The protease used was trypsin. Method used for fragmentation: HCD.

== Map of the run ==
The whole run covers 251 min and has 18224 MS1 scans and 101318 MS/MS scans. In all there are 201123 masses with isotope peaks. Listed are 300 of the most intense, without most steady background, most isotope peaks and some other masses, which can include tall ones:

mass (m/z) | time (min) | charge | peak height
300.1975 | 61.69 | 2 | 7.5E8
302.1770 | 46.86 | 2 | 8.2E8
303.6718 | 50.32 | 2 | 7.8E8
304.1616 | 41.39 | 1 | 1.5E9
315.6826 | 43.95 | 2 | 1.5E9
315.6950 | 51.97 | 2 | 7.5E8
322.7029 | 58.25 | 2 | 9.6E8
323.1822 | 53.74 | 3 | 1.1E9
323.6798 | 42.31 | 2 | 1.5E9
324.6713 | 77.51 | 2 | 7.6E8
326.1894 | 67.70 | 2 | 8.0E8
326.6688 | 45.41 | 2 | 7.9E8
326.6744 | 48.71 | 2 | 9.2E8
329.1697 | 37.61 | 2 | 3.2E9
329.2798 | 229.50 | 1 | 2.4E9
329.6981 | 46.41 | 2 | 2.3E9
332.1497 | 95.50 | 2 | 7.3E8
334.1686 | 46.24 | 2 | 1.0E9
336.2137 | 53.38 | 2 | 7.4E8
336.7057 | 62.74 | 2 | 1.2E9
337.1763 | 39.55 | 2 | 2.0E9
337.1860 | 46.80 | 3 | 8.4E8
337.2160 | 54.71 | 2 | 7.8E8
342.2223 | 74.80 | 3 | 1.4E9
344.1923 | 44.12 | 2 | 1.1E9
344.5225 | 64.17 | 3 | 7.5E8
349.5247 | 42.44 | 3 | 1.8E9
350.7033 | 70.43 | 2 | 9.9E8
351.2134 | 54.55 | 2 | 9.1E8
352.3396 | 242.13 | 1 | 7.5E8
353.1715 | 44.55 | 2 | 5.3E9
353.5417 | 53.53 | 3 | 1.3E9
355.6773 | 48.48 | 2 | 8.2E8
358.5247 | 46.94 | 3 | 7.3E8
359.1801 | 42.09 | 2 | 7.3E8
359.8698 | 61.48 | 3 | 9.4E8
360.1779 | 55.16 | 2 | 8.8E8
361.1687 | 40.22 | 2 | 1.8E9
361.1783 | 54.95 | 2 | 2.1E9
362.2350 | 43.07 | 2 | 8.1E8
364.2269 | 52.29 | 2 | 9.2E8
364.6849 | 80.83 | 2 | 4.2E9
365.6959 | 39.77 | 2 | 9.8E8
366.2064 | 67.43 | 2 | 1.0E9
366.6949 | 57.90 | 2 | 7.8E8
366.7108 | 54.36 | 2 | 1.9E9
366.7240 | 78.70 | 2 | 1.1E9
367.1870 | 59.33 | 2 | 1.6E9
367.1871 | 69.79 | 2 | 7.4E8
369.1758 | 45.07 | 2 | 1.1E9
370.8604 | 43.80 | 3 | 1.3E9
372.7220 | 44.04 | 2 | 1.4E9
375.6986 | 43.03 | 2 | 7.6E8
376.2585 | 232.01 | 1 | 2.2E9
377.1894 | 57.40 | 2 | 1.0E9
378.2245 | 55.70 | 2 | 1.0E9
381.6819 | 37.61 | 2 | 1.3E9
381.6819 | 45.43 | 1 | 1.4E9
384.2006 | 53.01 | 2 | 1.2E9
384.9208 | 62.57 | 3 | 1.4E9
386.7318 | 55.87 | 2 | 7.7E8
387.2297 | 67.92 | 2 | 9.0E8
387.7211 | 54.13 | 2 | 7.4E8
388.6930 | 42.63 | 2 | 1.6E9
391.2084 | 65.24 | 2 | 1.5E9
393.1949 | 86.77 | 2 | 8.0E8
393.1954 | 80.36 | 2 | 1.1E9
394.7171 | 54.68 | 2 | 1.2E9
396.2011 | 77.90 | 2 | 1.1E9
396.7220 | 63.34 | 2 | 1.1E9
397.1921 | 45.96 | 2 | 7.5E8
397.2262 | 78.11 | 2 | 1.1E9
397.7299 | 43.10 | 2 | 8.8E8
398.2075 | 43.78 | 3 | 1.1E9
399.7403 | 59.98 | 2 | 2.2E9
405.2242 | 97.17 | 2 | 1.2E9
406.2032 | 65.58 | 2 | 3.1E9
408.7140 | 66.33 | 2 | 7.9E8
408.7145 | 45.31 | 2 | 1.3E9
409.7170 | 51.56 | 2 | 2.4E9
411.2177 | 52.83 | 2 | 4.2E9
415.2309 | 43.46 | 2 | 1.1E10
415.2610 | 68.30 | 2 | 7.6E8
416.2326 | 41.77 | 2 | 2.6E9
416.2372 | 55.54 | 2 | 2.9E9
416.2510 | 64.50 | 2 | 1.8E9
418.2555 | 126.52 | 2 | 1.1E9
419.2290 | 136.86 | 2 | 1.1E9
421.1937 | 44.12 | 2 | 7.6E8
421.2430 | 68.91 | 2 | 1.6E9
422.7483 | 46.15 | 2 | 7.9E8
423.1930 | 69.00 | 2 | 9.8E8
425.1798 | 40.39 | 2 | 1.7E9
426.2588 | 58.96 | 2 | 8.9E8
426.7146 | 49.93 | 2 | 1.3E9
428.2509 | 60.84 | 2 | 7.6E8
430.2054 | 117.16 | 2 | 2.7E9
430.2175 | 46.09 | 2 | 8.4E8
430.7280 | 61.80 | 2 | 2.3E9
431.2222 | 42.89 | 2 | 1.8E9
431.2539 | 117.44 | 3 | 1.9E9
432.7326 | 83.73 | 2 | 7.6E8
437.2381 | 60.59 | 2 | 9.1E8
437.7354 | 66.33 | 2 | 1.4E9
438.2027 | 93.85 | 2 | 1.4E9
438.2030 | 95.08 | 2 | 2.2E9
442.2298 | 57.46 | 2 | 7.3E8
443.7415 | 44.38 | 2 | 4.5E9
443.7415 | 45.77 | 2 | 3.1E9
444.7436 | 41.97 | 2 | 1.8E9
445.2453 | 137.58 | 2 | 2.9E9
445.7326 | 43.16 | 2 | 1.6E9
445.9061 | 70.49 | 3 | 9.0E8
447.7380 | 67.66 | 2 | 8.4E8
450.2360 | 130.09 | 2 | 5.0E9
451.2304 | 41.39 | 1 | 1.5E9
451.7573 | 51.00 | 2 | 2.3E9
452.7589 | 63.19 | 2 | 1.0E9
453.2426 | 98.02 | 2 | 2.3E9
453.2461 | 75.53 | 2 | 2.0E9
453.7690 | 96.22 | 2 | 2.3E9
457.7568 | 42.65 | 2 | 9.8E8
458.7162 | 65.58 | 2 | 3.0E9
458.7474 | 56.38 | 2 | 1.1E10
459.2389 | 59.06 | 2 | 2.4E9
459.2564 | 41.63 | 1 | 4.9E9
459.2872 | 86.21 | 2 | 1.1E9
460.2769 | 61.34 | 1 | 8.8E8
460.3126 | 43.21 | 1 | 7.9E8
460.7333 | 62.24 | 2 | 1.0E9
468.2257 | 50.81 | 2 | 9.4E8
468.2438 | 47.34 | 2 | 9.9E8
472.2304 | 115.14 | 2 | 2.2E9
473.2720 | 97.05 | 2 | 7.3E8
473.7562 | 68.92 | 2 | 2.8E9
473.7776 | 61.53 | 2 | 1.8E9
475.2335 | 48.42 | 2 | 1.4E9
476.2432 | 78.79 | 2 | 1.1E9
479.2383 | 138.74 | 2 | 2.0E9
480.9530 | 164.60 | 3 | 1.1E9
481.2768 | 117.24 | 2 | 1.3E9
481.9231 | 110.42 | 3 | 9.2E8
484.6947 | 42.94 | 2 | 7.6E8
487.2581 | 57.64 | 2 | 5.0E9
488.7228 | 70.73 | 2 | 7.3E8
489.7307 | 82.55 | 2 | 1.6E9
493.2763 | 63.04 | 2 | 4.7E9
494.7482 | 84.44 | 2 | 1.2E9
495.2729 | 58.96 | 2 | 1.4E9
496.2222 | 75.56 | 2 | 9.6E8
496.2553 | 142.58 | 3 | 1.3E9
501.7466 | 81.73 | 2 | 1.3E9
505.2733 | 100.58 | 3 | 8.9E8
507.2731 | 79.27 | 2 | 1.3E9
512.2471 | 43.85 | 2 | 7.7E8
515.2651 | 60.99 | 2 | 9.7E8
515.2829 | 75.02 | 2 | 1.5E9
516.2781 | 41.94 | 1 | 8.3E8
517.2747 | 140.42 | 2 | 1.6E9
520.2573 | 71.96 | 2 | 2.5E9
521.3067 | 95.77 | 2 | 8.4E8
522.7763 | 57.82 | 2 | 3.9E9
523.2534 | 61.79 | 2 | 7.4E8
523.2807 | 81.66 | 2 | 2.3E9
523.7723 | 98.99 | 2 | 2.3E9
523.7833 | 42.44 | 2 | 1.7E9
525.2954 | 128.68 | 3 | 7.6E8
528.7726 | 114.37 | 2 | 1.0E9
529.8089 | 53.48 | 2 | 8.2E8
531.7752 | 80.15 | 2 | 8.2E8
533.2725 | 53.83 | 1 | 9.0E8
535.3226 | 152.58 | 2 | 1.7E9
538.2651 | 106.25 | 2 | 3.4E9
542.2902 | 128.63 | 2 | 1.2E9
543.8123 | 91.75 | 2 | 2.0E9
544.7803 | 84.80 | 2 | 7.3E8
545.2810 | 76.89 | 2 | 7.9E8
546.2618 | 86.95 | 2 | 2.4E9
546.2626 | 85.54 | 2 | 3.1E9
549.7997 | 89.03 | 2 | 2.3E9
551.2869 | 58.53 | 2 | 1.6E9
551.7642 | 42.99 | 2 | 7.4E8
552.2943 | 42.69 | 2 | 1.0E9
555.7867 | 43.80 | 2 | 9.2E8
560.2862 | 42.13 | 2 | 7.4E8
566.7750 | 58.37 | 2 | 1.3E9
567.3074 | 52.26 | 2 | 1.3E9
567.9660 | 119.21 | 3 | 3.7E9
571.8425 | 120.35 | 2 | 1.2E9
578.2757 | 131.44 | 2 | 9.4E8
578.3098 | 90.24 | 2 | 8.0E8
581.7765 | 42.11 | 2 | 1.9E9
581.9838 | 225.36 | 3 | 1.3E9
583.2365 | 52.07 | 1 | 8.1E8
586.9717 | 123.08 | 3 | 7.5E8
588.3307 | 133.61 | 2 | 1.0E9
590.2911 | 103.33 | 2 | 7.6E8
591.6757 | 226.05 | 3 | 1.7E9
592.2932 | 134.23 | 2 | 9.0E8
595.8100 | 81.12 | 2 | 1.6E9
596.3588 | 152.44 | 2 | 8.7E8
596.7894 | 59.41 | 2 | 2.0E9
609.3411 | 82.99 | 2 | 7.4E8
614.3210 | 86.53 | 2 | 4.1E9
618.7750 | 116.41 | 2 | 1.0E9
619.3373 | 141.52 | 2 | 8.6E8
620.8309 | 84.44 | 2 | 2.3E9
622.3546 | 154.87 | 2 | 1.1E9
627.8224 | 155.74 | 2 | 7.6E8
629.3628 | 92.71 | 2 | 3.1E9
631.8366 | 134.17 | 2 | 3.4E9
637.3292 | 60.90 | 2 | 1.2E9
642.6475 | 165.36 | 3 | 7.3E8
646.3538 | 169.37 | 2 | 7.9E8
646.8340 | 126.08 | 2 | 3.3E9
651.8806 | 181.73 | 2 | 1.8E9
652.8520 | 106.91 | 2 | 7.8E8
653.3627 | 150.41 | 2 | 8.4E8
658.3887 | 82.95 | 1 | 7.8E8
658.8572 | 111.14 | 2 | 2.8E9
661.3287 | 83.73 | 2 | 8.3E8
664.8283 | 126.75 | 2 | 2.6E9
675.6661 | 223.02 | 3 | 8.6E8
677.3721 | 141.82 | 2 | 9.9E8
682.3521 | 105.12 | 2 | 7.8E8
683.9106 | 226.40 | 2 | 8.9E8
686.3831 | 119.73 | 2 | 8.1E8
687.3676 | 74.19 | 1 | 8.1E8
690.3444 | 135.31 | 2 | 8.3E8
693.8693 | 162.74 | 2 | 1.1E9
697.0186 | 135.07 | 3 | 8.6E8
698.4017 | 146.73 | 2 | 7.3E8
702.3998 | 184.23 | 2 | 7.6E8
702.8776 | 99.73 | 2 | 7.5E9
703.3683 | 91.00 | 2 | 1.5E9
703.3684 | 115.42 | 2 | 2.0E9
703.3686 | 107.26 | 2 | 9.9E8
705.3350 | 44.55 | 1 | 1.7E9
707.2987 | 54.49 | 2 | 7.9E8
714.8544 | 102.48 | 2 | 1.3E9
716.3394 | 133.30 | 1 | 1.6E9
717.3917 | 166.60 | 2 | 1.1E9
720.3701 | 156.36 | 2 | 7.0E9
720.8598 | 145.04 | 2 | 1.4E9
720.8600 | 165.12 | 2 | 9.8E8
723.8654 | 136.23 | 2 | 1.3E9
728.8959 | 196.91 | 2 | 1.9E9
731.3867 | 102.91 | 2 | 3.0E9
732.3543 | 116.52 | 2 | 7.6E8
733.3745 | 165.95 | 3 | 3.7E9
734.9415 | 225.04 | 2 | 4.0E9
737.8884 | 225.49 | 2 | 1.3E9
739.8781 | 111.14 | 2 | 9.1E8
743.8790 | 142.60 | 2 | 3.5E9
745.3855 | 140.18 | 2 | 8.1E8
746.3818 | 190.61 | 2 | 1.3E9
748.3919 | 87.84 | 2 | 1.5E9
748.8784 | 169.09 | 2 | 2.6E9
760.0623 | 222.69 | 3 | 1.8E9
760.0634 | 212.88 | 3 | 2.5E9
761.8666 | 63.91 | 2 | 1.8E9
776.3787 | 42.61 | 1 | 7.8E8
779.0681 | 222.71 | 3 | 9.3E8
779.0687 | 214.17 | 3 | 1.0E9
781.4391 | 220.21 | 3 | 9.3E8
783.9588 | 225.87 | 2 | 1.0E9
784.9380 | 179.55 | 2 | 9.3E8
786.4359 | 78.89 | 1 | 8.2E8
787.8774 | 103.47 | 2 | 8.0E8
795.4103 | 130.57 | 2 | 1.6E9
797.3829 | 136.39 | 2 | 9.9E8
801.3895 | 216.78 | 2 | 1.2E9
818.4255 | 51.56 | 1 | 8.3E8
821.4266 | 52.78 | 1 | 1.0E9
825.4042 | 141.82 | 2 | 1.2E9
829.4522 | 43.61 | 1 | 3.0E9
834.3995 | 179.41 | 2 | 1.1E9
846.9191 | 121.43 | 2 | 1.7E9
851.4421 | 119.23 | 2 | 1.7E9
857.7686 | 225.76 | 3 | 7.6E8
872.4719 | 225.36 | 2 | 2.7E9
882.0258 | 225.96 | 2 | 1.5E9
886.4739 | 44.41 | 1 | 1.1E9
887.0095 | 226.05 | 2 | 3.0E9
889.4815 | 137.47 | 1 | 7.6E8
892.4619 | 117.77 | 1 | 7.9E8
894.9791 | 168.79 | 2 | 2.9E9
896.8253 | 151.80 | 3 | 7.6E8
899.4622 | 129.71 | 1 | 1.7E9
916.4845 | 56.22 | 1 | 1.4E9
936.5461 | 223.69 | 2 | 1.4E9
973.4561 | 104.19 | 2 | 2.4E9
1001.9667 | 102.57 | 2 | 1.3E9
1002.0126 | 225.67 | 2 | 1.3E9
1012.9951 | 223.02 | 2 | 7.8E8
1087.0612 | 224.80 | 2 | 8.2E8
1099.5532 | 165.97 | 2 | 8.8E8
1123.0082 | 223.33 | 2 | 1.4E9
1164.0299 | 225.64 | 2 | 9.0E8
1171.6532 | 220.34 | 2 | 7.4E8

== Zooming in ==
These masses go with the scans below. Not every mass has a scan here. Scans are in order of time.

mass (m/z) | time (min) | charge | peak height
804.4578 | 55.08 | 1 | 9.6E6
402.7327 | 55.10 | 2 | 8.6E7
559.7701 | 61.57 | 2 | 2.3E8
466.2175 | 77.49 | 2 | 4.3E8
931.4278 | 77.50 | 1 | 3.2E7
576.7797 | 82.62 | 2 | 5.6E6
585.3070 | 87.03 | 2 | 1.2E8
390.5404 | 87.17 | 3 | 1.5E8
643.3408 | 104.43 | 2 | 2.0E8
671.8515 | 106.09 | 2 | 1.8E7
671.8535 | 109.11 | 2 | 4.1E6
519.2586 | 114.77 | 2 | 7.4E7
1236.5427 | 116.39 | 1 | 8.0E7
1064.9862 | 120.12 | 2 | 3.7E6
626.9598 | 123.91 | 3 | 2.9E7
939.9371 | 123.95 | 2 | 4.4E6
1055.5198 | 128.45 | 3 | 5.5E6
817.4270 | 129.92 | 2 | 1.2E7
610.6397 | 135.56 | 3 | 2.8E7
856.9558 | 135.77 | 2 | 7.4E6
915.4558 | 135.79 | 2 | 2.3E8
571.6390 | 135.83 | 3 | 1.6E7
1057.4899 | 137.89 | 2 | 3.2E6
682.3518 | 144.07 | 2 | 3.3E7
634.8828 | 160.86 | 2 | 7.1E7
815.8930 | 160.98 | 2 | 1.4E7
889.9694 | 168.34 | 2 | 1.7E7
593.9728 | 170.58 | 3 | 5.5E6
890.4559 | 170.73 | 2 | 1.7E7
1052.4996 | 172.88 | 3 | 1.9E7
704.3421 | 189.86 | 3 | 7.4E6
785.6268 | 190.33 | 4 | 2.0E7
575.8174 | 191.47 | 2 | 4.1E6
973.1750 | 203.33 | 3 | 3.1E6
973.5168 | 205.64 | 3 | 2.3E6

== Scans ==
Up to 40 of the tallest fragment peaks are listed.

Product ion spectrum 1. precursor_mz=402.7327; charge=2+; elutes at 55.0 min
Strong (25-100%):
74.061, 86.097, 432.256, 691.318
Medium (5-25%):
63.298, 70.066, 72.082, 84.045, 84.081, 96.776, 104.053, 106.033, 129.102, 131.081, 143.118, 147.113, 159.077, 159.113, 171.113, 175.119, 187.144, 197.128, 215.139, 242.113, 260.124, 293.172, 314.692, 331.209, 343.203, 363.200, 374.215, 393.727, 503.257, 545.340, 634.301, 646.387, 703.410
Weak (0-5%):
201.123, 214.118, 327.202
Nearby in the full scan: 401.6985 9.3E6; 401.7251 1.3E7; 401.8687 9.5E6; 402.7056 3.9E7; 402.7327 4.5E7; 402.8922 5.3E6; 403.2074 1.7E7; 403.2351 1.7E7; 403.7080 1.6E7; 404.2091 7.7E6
Rank 1: TGTLTGVR
Confidence: confident
Labelled peaks: 72.08: Imm-V | 74.06: a1 | 86.10: Imm-L/I | 131.08: a2 | 159.08: b2 | 175.12: y1 | 187.14: int TL-CO | 197.13: int TL-H2O | 215.14: int TL | 242.11: b3-H2O | 260.12: b3 | 314.69: y6-H2O++ | 331.21: y3 | 343.20: y7-H2O++ | 393.73: p-H2O++ | 432.26: y4 | 545.34: y5 | 646.39: y6 | 703.41: y7

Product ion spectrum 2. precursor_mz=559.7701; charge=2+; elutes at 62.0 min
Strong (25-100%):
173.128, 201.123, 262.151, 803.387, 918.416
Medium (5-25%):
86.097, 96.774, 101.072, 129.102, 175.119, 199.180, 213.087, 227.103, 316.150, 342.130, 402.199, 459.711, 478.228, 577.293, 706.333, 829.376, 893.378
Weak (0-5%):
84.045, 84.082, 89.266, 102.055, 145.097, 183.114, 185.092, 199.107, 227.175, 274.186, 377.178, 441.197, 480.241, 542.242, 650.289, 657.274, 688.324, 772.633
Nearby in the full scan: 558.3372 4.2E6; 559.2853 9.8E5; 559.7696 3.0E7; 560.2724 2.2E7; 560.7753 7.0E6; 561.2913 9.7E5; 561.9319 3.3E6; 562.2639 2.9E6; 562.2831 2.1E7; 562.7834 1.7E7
Rank 1: no peptide assigned

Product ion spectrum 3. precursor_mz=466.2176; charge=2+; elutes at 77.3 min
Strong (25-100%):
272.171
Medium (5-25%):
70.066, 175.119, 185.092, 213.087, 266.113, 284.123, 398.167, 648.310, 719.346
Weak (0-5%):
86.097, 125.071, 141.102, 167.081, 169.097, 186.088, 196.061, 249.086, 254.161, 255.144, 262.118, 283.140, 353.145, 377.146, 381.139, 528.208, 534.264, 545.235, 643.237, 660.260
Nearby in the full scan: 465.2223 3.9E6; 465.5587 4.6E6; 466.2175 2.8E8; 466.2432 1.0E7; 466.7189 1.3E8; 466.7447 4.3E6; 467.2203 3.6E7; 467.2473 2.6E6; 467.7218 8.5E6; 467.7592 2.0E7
Rank 1: DPANFDPR
Confidence: confident
Labelled peaks: 70.07: Imm-P | 141.10: int PA-CO | 169.10: int PA | 175.12: y1 | 185.09: a2 | 186.09: int AN | 213.09: b2 | 254.16: y2-H2O | 255.14: y2-NH3 | 262.12: int NF | 266.11: b3-H2O | 272.17: y2 | 283.14: int PAN | 284.12: b3 | 377.15: int NFD | 381.14: b4-NH3 | 398.17: b4 | 528.21: b5-NH3 | 534.26: y4 | 545.24: b5 | 643.24: b6-NH3 | 648.31: y5 | 660.26: b6 | 719.35: y6

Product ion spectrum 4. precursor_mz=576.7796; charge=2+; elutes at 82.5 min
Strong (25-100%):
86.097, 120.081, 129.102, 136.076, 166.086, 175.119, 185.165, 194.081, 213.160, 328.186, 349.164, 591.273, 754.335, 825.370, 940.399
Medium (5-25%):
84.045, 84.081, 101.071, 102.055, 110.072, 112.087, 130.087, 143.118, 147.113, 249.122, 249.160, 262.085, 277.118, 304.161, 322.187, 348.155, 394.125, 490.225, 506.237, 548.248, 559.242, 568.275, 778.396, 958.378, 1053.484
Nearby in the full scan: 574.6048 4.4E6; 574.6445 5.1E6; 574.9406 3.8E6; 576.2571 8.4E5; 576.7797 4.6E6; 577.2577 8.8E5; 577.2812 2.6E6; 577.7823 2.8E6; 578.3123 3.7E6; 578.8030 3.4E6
Rank 1: VLDAYTGEER
Confidence: confident
Labelled peaks: 84.05: Imm-E-H2O | 86.10: Imm-L/I | 102.06: Imm-E | 112.09: Imm-R-NH3 | 136.08: Imm-Y | 175.12: y1 | 185.17: a2 | 213.16: b2 | 304.16: y2 | 328.19: b3 | 490.23: y4 | 591.27: y5 | 754.34: y6 | 825.37: y7 | 940.40: y8 | 1053.48: y9

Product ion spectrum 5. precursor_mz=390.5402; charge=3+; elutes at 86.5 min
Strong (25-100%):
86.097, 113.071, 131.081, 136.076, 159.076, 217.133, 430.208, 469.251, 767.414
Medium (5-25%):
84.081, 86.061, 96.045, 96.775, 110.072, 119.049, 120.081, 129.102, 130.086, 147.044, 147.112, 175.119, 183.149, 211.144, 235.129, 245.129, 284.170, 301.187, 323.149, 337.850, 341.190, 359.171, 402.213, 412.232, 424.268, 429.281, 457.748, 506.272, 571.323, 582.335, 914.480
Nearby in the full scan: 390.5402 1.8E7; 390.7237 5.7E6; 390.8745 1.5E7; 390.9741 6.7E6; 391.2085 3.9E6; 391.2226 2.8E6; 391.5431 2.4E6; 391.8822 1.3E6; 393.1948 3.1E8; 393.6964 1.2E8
Rank 1: GTPFGGALGAGHK
Confidence: confident
Labelled peaks: 84.08: Imm-K-NH3 | 86.10: Imm-L/I | 110.07: Imm-H | 120.08: Imm-F | 129.10: y1-H2O | 130.09: y1-NH3 | 131.08: a2 | 147.11: y1 | 159.08: b2 | 217.13: int PF-CO | 235.13: y5++ | 245.13: int PF | 284.17: y2 | 323.15: int GAGH | 337.85: y11+++ | 341.19: y3 | 359.17: int PFGG | 412.23: y4 | 430.21: int PFGGA | 457.75: y10++ | 469.25: y5 | 506.27: y11++ | 582.34: y6 | 767.41: y9 | 914.48: y10

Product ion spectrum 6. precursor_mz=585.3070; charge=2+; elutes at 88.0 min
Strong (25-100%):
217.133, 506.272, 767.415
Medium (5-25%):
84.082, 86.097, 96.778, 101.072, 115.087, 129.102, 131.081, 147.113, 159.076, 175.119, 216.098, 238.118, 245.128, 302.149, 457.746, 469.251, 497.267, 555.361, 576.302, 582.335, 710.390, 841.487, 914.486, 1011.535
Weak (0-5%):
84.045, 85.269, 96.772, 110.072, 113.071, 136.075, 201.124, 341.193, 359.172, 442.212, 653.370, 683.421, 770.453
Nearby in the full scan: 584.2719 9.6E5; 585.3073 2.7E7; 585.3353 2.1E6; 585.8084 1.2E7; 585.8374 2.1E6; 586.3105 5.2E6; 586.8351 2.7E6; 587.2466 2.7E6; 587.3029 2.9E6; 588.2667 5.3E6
Same neutral mass as scan 5, in a different charge state, but 2 min later. Shared peaks include that scan's y1, y3, y5, y6, y9, y10, y10++ and y11++.
Rank 1: GTPFGGALGAGHK
Confidence: confident
Labelled peaks: 84.08: Imm-K-NH3 | 86.10: Imm-L/I | 110.07: Imm-H | 129.10: y1-H2O | 131.08: a2 | 147.11: y1 | 159.08: b2 | 217.13: int PF-CO | 238.12: b3-H2O | 245.13: int PF | 302.15: int PFG | 341.19: y3 | 359.17: int PFGG | 442.21: b5-H2O | 457.75: y10++ | 469.25: y5 | 506.27: y11++ | 576.30: p-H2O++ | 582.34: y6 | 653.37: y7 | 710.39: y8 | 767.42: y9 | 914.49: y10 | 1011.54: y11

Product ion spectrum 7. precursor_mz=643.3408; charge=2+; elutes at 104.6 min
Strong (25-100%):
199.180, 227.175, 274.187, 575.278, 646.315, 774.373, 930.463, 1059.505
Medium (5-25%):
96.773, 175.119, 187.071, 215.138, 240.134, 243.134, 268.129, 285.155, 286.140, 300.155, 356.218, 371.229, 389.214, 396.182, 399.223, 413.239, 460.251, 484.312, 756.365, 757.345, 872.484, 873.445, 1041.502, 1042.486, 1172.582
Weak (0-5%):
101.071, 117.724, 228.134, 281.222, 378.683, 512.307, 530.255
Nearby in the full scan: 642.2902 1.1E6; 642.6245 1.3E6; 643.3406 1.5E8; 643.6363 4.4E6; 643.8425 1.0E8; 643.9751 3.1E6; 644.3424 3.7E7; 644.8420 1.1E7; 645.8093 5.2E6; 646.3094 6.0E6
Rank 1: ILEGVQADADVR
Confidence: confident
Labelled peaks: 101.07: Imm-Q | 175.12: y1 | 187.07: int EG | 199.18: a2 | 215.14: int LE-CO | 227.18: b2 | 228.13: int VQ | 243.13: int LE | 268.13: int EGV-H2O | 274.19: y2 | 285.16: int GVQ | 286.14: int EGV | 300.16: int LEG | 356.22: b3 | 378.68: y7-H2O++ | 389.21: y3 | 399.22: int LEGV | 413.24: b4 | 460.25: y4 | 484.31: a5 | 512.31: b5 | 530.26: y10++ | 575.28: y5 | 646.32: y6 | 756.37: y7-H2O | 757.35: y7-NH3 | 774.37: y7 | 873.45: y8 | 930.46: y9 | 1041.50: y10-H2O | 1042.49: y10-NH3 | 1059.51: y10 | 1172.58: y11

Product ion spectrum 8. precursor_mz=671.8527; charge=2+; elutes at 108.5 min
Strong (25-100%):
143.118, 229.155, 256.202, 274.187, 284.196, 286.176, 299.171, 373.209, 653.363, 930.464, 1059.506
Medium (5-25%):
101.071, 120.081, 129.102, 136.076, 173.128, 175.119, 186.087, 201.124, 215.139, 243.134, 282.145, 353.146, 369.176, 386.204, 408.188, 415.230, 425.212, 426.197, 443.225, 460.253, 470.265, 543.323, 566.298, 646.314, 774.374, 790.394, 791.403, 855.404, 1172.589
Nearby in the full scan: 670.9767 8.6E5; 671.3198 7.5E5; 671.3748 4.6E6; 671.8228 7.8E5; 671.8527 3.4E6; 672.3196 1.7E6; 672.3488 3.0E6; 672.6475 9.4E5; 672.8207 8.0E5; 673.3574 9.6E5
Compared with scan 7, the neutral mass is about 57.02 Da heavier. Recurring here: scan 7's y1, y2, y4, y6, y7, y9, y10 and y11. Shifted by that mass: scan 7's b2 to 284.20, b4 to 470.27.
Rank 1: (+57.02)-ILEGVQADADVR
Confidence: likely
Labelled peaks: 101.07: Imm-Q | 143.12: a1 | 175.12: y1 | 215.14: int LE-CO | 243.13: int LE | 256.20: a2 | 274.19: y2 | 284.20: b2 | 299.17: int VQA | 443.23: y4-NH3 | 460.25: y4 | 470.27: b4 | 646.31: y6 | 774.37: y7 | 930.46: y9 | 1059.51: y10 | 1172.59: y11

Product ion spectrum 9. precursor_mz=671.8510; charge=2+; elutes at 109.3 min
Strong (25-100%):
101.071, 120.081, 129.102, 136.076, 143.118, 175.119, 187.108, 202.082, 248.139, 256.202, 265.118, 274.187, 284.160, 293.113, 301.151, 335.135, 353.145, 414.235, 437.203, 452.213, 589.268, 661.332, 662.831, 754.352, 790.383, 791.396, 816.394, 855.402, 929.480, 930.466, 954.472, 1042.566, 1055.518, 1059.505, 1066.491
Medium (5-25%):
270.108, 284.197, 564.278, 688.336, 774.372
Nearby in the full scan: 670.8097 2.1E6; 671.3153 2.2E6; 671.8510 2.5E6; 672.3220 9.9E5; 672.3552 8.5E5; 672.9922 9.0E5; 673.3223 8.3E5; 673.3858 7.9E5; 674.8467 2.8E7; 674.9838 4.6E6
Relative to scan 7, the neutral mass is about 57.02 Da heavier. The peaks in common include that scan's y1, y2, y7, y9 and y10. Moved by the same mass: that scan's b2 to 284.20.
Rank 1: (+57.02)-ILEGVQADADVR
Confidence: possible
Labelled peaks: 101.07: Imm-Q | 143.12: a1 | 175.12: y1 | 256.20: a2 | 274.19: y2 | 284.20: b2 | 774.37: y7 | 930.47: y9 | 1059.51: y10

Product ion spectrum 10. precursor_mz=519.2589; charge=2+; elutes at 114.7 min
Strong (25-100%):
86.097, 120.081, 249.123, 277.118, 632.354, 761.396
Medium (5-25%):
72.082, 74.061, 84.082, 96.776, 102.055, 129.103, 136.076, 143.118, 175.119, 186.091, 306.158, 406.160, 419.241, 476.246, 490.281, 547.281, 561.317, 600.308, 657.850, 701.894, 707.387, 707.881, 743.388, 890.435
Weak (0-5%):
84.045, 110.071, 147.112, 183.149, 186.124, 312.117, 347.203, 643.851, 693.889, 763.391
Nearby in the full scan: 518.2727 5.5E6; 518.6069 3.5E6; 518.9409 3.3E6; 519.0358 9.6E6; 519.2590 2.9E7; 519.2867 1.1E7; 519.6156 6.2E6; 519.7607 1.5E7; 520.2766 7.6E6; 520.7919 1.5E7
Rank 1: FEEAAALMR
Confidence: confident
Labelled peaks: 84.05: Imm-E-H2O | 86.10: Imm-L/I | 102.06: Imm-E | 120.08: Imm-F | 175.12: y1 | 249.12: a2 | 277.12: b2 | 306.16: y2 | 406.16: b3 | 419.24: y3 | 490.28: y4 | 561.32: y5 | 632.35: y6 | 743.39: y7-H2O | 761.40: y7 | 890.44: y8

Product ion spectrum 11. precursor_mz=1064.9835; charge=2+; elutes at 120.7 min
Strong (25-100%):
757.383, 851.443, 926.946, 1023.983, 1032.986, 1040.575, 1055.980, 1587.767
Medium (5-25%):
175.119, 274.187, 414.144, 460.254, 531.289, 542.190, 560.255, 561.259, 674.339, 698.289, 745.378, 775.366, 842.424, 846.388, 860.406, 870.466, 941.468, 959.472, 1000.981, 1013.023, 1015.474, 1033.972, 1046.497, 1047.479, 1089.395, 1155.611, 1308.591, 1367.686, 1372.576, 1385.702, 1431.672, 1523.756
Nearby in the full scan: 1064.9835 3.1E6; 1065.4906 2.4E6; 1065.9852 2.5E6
Rank 1: EM(+15.99)HQGVM(+15.99)EDGLLPEAGEVR
Confidence: confident
Labelled peaks: 175.12: y1 | 274.19: y2 | 414.14: b3 | 460.25: y4 | 531.29: y5 | 698.29: b6 | 757.38: y7 | 870.47: y8 | 926.95: y17++ | 1032.99: p-CH4SO++ | 1040.58: y10 | 1055.98: p-H2O++ | 1089.40: b9 | 1308.59: b12-CH4SO | 1367.69: y13-CH4SO | 1372.58: b12 | 1431.67: y13 | 1587.77: y15

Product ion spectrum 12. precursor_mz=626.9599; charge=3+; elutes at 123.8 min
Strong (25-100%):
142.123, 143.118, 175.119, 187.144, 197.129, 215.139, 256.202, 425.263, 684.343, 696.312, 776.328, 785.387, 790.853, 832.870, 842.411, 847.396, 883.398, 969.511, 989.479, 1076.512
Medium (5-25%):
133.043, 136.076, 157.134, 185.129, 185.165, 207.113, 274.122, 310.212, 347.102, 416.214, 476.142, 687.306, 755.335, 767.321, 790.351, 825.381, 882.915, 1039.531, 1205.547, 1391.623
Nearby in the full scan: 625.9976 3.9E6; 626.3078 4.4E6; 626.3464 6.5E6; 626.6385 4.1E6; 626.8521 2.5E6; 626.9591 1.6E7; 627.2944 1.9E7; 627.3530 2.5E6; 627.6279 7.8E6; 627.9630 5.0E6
Rank 1: ITLC(+57.02)GEESFGTGSN(+0.98)HIR
Confidence: probable
Labelled peaks: 133.04: Imm-C(cam) | 175.12: y1 | 187.14: a2 | 197.13: b2-H2O | 215.14: b2 | 274.12: int LC(+57.02) | 310.21: b3-H2O | 347.10: int C(+57.02)GE | 425.26: y3 | 476.14: int C(+57.02)GEE | 684.34: y6 | 687.31: y13-H2O++ | 696.31: y13++ | 767.32: y14-H2O++ | 776.33: y14++ | 785.39: y7 | 825.38: y8-NH3 | 832.87: y15++ | 842.41: y8 | 883.40: y16++ | 989.48: y9 | 1076.51: y10 | 1205.55: y11 | 1391.62: y13

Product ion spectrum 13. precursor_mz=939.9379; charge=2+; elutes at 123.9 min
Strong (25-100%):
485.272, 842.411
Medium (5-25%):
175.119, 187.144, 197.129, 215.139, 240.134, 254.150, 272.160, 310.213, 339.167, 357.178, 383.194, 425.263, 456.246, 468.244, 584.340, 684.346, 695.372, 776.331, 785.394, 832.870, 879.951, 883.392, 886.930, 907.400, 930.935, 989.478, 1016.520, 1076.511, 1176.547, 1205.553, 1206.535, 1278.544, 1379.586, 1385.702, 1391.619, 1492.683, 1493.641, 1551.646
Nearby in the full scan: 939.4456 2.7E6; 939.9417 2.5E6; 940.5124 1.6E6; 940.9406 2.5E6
The same neutral mass as scan 12, in a different charge state and at about the same time. Shared peaks include scan 12's y8, y9, y10, y11, y13, y14++, y15++ and y16++.
Rank 1: ITLC(+57.02)GEESFGTGSN(+0.98)HIR
Confidence: probable
Labelled peaks: 175.12: y1 | 187.14: a2 | 197.13: b2-H2O | 215.14: b2 | 310.21: b3-H2O | 425.26: y3 | 684.35: y6 | 776.33: y14++ | 785.39: y7 | 832.87: y15++ | 842.41: y8 | 883.39: y16++ | 930.94: p-H2O++ | 989.48: y9 | 1076.51: y10 | 1205.55: y11 | 1391.62: y13 | 1551.65: y14

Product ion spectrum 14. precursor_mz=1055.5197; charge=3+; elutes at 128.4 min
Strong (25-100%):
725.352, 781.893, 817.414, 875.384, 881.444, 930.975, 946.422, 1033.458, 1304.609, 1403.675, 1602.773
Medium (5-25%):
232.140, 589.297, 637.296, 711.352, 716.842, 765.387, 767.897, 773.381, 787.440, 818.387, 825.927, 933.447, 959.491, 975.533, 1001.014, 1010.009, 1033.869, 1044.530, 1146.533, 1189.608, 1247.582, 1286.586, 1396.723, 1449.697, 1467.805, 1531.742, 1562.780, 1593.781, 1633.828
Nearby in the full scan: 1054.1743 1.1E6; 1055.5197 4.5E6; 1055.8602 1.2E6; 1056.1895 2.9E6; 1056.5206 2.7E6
Rank 1: (+57.02)-IEEHAKPISDSNAIAQVGTISAGNDEEVGR
Confidence: possible
Not ruled out: IEEH(+57.02)AKPISDSNAIAQVGTISAGNDEEVGR [unlikely]
The site of the modification is ambiguous.
Labelled peaks, taking the likeliest candidate: 232.14: y2 | 589.30: y5 | 637.30: b5 | 716.84: b13-NH3++ | 725.35: b13++ | 765.39: b6 | 773.38: b14-NH3++ | 781.89: b14++ | 817.41: b15++ | 875.38: y8 | 881.44: b16++ | 930.98: b17++ | 946.42: y9 | 959.49: b18++ | 975.53: b8 | 1001.01: b19-H2O++ | 1010.01: b19++ | 1033.46: y10 | 1146.53: y11 | 1247.58: y12 | 1286.59: y13-H2O | 1304.61: y13 | 1403.68: y14 | 1449.70: b13 | 1531.74: y15 | 1562.78: b14 | 1602.77: y16 | 1633.83: b15

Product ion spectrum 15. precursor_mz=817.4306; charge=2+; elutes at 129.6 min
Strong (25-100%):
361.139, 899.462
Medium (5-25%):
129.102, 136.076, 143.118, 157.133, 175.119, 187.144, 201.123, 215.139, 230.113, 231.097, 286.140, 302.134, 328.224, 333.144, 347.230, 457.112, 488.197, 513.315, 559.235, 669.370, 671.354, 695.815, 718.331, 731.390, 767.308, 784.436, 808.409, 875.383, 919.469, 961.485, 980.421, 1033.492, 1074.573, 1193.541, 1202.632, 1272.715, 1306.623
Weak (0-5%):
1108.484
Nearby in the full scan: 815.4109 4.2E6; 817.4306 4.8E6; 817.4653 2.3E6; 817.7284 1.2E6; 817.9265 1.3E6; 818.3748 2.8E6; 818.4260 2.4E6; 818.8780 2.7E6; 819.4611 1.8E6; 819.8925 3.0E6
Rank 1: TIIIC(+57.02)NTSSMPVAAR
Confidence: probable
Labelled peaks: 175.12: y1 | 187.14: a2 | 215.14: b2 | 328.22: b3 | 513.32: y5 | 731.39: y7 | 919.47: y9 | 1193.54: y11 | 1306.62: y12

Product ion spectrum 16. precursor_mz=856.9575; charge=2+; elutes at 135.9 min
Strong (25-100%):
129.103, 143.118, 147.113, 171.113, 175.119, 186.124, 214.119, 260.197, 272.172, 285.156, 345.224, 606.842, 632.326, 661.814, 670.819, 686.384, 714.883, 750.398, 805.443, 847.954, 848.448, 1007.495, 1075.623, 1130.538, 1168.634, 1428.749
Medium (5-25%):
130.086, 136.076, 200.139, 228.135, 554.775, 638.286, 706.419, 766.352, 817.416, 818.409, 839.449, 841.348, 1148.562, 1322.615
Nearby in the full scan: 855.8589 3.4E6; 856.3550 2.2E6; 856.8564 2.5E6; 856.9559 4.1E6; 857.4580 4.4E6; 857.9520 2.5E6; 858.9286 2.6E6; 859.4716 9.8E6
Rank 1: NVATDHQQLTMTILK
Confidence: confident
Labelled peaks: 129.10: y1-H2O | 130.09: y1-NH3 | 143.12: int VA-CO | 147.11: y1 | 171.11: int VA | 186.12: a2 | 214.12: b2 | 260.20: y2 | 285.16: b3 | 554.78: b10++ | 606.84: y10++ | 638.29: b6 | 661.81: b12-H2O++ | 670.82: b12++ | 706.42: y6 | 714.88: y12++ | 750.40: y13++ | 766.35: b7 | 847.95: p-H2O++ | 848.45: p-NH3++ | 1007.50: b9 | 1075.62: y9 | 1322.62: b12-H2O | 1428.75: y12

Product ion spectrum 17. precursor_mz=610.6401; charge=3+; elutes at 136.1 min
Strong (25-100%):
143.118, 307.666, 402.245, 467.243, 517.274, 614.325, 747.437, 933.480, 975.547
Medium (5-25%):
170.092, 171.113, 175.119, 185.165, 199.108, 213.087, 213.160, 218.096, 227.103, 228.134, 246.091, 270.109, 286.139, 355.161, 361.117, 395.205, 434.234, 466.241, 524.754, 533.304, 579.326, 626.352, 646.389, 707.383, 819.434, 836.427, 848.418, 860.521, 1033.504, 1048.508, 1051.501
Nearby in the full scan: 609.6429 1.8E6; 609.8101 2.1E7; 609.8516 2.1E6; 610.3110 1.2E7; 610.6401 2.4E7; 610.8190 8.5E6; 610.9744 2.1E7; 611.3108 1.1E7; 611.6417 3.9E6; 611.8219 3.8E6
Rank 1: VLVQGEPDGSSFPS(+27.99)GGIR
Confidence: possible
Labelled peaks: 175.12: y1 | 185.17: a2 | 213.16: b2 | 228.13: int GGI | 270.11: int PDG | 307.67: y6++ | 402.25: y4 | 517.27: y5 | 614.33: y6 | 626.35: b6 | 848.42: y8 | 1051.50: b11-H2O

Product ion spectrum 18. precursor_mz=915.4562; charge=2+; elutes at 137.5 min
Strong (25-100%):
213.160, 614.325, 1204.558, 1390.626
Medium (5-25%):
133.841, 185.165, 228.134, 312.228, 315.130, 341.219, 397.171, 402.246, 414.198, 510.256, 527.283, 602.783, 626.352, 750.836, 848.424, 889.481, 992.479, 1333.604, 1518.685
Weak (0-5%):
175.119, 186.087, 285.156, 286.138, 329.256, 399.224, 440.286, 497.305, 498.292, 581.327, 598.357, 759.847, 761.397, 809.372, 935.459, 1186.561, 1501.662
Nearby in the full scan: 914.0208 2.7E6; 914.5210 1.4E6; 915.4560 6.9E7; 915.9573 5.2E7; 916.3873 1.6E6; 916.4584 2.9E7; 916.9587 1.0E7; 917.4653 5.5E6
Rank 1: VLVQGEPDGSSFPS(+27.99)GGIR
Confidence: probable
Labelled peaks: 175.12: y1 | 185.17: a2 | 186.09: int QG | 213.16: b2 | 228.13: int VQ | 285.16: int VQG | 312.23: b3 | 315.13: int QGE | 341.22: int LVQ | 402.25: y4 | 414.20: int VQGE | 440.29: b4 | 497.31: b5 | 598.36: a6 | 602.78: y12++ | 614.33: y6 | 626.35: b6 | 750.84: y15-H2O++ | 759.85: y15++ | 761.40: y7 | 809.37: y16++ | 848.42: y8 | 935.46: y9 | 992.48: y10 | 1186.56: y12-H2O | 1204.56: y12 | 1333.60: y13 | 1390.63: y14 | 1501.66: y15-NH3 | 1518.69: y15

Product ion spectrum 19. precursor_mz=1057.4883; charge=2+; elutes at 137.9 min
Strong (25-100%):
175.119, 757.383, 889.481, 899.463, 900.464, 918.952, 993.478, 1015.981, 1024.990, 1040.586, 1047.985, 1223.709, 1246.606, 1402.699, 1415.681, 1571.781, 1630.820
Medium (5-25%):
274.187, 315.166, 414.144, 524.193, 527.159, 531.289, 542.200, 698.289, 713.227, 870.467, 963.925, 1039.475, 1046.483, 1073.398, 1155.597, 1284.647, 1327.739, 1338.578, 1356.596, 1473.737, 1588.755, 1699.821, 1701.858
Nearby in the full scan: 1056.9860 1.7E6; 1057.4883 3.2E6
Rank 1: EM(+15.99)HQGVMEDGLLPEAGEVR with an M+1 precursor
Confidence: confident
Labelled peaks: 175.12: y1 | 274.19: y2 | 414.14: b3 | 524.19: b4-H2O | 531.29: y5 | 542.20: b4 | 698.29: b6 | 757.38: y7 | 870.47: y8 | 918.95: y17++ | 1024.99: p-CH4SO++ | 1040.59: y10 | 1047.99: p-H2O++ | 1073.40: b9 | 1155.60: y11 | 1284.65: y12 | 1338.58: b12-H2O | 1356.60: b12 | 1415.68: y13 | 1571.78: y15 | 1699.82: y16

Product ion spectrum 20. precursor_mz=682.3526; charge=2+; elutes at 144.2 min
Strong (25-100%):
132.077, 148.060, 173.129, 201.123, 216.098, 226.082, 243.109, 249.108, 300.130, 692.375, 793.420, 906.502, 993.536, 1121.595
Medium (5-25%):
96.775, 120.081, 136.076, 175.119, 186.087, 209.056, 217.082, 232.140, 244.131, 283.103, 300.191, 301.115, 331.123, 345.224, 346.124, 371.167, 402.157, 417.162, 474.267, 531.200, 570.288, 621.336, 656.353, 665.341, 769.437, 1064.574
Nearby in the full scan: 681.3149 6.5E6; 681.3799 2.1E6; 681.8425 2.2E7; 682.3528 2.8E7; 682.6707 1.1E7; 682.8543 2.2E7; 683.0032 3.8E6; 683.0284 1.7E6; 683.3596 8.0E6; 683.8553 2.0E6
Rank 1: NQGASLTAFELGR
Confidence: confident
Labelled peaks: 120.08: Imm-F | 173.13: int SL-CO | 175.12: y1 | 186.09: int QG | 201.12: int SL | 216.10: int GAS | 226.08: b2-NH3 | 232.14: y2 | 243.11: b2 | 283.10: b3-NH3 | 300.13: b3 | 345.22: y3 | 371.17: b4 | 474.27: y4 | 621.34: y5 | 692.38: y6 | 793.42: y7 | 906.50: y8 | 993.54: y9 | 1064.57: y10 | 1121.60: y11

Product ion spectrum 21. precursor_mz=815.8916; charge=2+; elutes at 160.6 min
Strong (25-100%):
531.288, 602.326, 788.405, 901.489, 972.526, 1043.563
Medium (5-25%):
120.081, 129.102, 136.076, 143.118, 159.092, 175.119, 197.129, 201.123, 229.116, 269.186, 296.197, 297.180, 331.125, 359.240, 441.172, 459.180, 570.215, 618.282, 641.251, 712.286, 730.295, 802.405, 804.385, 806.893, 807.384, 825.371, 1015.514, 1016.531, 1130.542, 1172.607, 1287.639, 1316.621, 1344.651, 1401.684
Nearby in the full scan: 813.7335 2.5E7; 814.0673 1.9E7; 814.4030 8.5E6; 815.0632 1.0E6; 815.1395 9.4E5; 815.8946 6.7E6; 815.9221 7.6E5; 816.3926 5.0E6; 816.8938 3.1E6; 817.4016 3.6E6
Rank 1: no confident match

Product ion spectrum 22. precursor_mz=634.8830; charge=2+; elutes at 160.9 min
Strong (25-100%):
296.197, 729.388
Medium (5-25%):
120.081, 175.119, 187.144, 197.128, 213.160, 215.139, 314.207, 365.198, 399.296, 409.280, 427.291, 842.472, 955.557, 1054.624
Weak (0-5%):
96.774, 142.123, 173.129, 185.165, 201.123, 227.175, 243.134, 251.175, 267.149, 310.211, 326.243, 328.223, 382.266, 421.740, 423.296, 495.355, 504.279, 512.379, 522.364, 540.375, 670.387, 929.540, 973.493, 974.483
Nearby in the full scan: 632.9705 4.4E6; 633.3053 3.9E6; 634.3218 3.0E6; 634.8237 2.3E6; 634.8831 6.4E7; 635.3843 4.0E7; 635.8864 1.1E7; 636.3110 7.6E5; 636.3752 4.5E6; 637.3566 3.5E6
Rank 1: LTVLLPQSLER
Confidence: confident
Labelled peaks: 173.13: int TV-CO | 175.12: y1 | 185.17: int VL-CO | 187.14: a2 | 197.13: b2-H2O | 201.12: int TV | 213.16: int VL | 215.14: b2 | 227.18: int LL | 243.13: int LE | 296.20: b3-H2O | 314.21: b3 | 326.24: int VLL | 365.20: y6++ | 399.30: a4 | 409.28: b4-H2O | 421.74: y7++ | 423.30: int VLLP | 427.29: b4 | 504.28: y4 | 512.38: a5 | 522.36: b5-H2O | 540.38: b5 | 729.39: y6 | 842.47: y7 | 955.56: y8 | 1054.62: y9

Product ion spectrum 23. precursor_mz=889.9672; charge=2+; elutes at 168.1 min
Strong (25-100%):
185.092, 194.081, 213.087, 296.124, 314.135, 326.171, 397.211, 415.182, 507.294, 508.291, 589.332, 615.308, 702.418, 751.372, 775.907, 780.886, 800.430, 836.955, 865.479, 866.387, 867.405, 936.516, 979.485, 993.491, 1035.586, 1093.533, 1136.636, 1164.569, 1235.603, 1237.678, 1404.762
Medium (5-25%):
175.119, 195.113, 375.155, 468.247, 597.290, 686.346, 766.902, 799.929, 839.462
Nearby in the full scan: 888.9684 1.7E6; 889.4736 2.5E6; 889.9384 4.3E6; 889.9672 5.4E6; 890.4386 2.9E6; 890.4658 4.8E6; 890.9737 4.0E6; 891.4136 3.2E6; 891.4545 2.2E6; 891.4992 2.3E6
Rank 1: IDPSETTVAYITGNGLK
Confidence: confident
Labelled peaks: 296.12: int PSE-H2O | 314.14: int PSE | 326.17: b3 | 415.18: int PSET | 589.33: y6 | 702.42: y7 | 766.90: y15-H2O++ | 775.91: y15++ | 865.48: y8 | 936.52: y9 | 1035.59: y10 | 1136.64: y11 | 1237.68: y12

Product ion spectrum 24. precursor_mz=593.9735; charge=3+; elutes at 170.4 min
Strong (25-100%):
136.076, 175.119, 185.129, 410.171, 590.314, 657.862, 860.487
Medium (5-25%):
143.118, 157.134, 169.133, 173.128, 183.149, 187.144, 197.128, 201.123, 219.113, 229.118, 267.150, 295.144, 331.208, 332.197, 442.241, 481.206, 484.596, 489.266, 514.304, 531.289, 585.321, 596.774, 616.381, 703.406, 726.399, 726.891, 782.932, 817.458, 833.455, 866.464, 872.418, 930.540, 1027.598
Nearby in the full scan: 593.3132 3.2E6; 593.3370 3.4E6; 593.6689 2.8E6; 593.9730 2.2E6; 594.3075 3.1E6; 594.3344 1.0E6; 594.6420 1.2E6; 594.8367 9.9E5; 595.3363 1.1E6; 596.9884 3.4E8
Rank 1: IDPSETTVAYITGN(+0.98)GLK
Confidence: likely
Labelled peaks: 136.08: Imm-Y | 201.12: a2 | 229.12: b2 | 489.27: y5 | 590.31: y6 | 866.46: y8

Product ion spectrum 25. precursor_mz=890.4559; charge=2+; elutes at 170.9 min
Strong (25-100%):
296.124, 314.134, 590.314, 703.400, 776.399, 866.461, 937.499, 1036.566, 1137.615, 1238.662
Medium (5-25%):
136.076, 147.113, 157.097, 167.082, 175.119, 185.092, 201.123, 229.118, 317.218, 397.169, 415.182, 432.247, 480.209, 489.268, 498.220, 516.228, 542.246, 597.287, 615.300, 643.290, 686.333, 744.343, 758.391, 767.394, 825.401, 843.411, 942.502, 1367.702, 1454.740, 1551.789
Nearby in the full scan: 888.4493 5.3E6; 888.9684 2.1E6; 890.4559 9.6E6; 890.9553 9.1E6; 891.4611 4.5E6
Against scan 23, this peptide measures about 0.98 Da heavier. Shifted by that mass: that scan's y6 to 590.31, y7 to 703.40, y8 to 866.46, y9 to 937.50, y10 to 1036.57.
Rank 1: IDPSETTVAYITGN(+0.98)GLK
Confidence: confident
Labelled peaks: 136.08: Imm-Y | 147.11: y1 | 157.10: int PS-CO | 167.08: int PS-H2O | 185.09: int PS | 201.12: a2 | 229.12: b2 | 296.12: int PSE-H2O | 314.13: int PSE | 317.22: y3 | 415.18: int PSET | 432.25: y4 | 489.27: y5 | 516.23: int PSETT | 542.25: b5 | 590.31: y6 | 615.30: a6 | 643.29: b6 | 703.40: y7 | 744.34: b7 | 767.39: y15-H2O++ | 776.40: y15++ | 825.40: b8-H2O | 843.41: b8 | 866.46: y8 | 937.50: y9 | 1036.57: y10 | 1137.62: y11 | 1238.66: y12 | 1367.70: y13 | 1454.74: y14 | 1551.79: y15

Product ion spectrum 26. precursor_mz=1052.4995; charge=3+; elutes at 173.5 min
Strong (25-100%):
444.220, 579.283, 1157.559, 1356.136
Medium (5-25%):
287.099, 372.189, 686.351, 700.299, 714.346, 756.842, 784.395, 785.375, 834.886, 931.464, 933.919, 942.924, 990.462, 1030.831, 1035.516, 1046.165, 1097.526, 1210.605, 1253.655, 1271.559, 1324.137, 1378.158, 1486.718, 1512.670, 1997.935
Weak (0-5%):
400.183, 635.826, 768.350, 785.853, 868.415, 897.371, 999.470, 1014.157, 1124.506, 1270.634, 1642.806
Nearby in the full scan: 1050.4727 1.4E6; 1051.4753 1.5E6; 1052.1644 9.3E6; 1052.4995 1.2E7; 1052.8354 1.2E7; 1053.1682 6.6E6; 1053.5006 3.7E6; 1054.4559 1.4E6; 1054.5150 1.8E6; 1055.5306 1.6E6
Rank 1: not identified

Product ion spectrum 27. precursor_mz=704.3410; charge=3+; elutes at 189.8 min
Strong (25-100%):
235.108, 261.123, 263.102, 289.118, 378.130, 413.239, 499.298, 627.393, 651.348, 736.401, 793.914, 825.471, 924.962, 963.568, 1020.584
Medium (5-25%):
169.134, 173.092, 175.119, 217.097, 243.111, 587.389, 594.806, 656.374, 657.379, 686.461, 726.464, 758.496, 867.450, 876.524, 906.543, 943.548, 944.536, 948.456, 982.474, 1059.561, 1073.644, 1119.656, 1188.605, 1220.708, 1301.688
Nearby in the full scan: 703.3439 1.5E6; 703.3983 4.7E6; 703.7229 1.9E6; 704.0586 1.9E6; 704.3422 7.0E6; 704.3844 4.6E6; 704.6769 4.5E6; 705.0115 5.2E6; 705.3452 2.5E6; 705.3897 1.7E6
Rank 1: FDDFDGLLDDSMIKPVQR
Confidence: confident
Labelled peaks: 175.12: y1 | 235.11: a2 | 263.10: b2 | 378.13: b3 | 499.30: y4 | 594.81: y10++ | 627.39: y5 | 651.35: y11++ | 736.40: y13++ | 793.91: y14++ | 867.45: y15++ | 924.96: y16++ | 982.47: y17++ | 1188.61: y10 | 1301.69: y11

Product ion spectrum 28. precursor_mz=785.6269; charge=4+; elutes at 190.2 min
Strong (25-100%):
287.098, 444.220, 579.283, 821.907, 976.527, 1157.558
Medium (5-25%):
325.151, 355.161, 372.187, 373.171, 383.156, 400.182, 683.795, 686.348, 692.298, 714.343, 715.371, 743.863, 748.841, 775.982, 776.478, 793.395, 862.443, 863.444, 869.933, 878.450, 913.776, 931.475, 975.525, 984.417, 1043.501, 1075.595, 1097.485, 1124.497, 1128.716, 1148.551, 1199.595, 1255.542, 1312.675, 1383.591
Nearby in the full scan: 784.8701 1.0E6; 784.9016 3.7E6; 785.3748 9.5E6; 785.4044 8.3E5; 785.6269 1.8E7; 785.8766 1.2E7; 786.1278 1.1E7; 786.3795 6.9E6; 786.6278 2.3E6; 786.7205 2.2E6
Rank 1: not identified

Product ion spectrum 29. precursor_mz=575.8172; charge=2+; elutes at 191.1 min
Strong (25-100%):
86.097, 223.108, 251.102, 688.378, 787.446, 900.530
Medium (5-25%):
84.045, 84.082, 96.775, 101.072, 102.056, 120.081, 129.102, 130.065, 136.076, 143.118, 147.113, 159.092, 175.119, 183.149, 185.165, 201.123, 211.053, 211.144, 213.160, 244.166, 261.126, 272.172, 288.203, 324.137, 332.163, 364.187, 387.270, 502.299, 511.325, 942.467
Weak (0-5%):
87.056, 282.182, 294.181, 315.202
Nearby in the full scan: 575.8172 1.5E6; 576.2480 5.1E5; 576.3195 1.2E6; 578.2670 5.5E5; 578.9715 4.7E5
Rank 1: SYIVWDVLR
Confidence: confident
Labelled peaks: 86.10: Imm-L/I | 136.08: Imm-Y | 159.09: Imm-W | 175.12: y1 | 185.17: int IV-CO | 213.16: int IV | 223.11: a2 | 251.10: b2 | 288.20: y2 | 364.19: b3 | 387.27: y3 | 502.30: y4 | 688.38: y5 | 787.45: y6 | 900.53: y7

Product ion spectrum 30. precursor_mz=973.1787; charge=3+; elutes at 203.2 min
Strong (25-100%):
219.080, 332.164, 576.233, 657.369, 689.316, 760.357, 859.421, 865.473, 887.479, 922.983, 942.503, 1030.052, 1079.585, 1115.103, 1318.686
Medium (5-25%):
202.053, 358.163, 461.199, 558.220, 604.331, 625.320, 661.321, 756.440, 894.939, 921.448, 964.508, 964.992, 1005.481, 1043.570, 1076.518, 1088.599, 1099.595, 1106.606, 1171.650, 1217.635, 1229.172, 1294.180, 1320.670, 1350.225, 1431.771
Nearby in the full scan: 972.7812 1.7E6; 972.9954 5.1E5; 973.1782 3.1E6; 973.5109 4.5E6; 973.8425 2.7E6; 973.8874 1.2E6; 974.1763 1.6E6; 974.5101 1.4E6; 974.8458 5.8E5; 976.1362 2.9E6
Rank 1: AM(+15.99)LEDIAVLTN(+0.98)GQLITEDAGLKLENTK
Confidence: confident
Labelled peaks: 219.08: b2 | 332.16: b3 | 358.16: int LED | 558.22: b5-H2O | 576.23: b5 | 604.33: y5 | 625.32: b6-CH4SO | 661.32: a6 | 689.32: b6 | 760.36: b7 | 859.42: b8 | 865.47: y16++ | 922.98: y17++ | 964.51: y18-H2O++ | 964.99: y18-NH3++ | 1030.05: y19++ | 1079.59: y20++ | 1088.60: y10 | 1115.10: y21++ | 1171.65: y22++ | 1217.64: y11 | 1229.17: y23++ | 1318.69: y12 | 1350.23: y25++ | 1431.77: y13

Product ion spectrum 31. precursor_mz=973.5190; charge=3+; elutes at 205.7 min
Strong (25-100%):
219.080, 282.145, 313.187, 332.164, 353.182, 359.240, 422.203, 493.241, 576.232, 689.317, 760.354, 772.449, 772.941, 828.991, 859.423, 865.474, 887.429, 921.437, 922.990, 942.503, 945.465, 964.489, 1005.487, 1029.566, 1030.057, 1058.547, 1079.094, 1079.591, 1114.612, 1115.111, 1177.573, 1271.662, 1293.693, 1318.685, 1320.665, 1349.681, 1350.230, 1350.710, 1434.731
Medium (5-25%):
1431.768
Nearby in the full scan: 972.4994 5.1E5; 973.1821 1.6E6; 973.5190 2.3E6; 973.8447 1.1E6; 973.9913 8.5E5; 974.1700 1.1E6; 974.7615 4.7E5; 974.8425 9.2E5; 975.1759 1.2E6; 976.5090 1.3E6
Rank 1: AM(+15.99)LEDIAVLTNGQLITEDAGLKLENTK with an M+2 precursor
Confidence: likely
Not ruled out: AM(+15.99)LEDIAVLTN(+0.98)GQLITEDAGLKLENTK with an M+1 precursor [unlikely]
Deamidation and a 13C precursor both add about 1 Da.
Labelled peaks, taking the likeliest candidate: 219.08: b2 | 332.16: b3 | 576.23: b5 | 689.32: b6 | 760.35: b7 | 859.42: b8 | 865.47: y16++ | 1029.57: y19++ | 1079.09: y20++ | 1079.59: y20++ isotope | 1114.61: y21++ | 1115.11: y21++ isotope | 1318.69: y12 | 1431.77: y13

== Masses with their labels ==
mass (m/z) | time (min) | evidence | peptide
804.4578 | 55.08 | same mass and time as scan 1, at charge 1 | TGTLTGVR
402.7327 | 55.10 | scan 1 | TGTLTGVR
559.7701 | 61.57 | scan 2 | unassigned
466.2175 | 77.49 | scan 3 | DPANFDPR
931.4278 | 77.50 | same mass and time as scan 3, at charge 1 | DPANFDPR
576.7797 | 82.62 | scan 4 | VLDAYTGEER
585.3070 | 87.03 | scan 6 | GTPFGGALGAGHK
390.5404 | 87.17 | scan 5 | GTPFGGALGAGHK
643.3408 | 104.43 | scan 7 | ILEGVQADADVR
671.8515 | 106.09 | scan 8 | (+57.02)-ILEGVQADADVR (uncertain)
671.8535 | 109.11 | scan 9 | (+57.02)-ILEGVQADADVR (uncertain)
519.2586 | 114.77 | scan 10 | FEEAAALMR
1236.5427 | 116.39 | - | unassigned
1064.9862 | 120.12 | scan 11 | EM(+15.99)HQGVM(+15.99)EDGLLPEAGEVR
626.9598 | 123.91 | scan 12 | ITLC(+57.02)GEESFGTGSN(+0.98)HIR
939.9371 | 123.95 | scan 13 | ITLC(+57.02)GEESFGTGSN(+0.98)HIR
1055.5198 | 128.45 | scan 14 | (+57.02)-IEEHAKPISDSNAIAQVGTISAGNDEEVGR (only a guess)
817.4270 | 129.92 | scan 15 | TIIIC(+57.02)NTSSMPVAAR
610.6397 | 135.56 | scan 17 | VLVQGEPDGSSFPS(+27.99)GGIR (only a guess)
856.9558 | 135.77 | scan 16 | NVATDHQQLTMTILK
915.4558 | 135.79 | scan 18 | VLVQGEPDGSSFPS(+27.99)GGIR
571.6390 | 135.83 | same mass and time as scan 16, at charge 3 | NVATDHQQLTMTILK
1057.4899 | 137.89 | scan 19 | EM(+15.99)HQGVMEDGLLPEAGEVR with an M+1 precursor
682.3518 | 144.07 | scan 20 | NQGASLTAFELGR
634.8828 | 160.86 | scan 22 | LTVLLPQSLER
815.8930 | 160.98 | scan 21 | unassigned
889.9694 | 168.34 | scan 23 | IDPSETTVAYITGNGLK
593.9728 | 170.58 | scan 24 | IDPSETTVAYITGN(+0.98)GLK (uncertain)
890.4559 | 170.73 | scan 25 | IDPSETTVAYITGN(+0.98)GLK
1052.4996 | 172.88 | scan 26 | unassigned
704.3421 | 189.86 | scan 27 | FDDFDGLLDDSMIKPVQR
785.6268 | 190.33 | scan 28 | unassigned
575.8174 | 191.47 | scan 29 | SYIVWDVLR
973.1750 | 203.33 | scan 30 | AM(+15.99)LEDIAVLTN(+0.98)GQLITEDAGLKLENTK
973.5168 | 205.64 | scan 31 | AM(+15.99)LEDIAVLTNGQLITEDAGLKLENTK with an M+2 precursor (uncertain)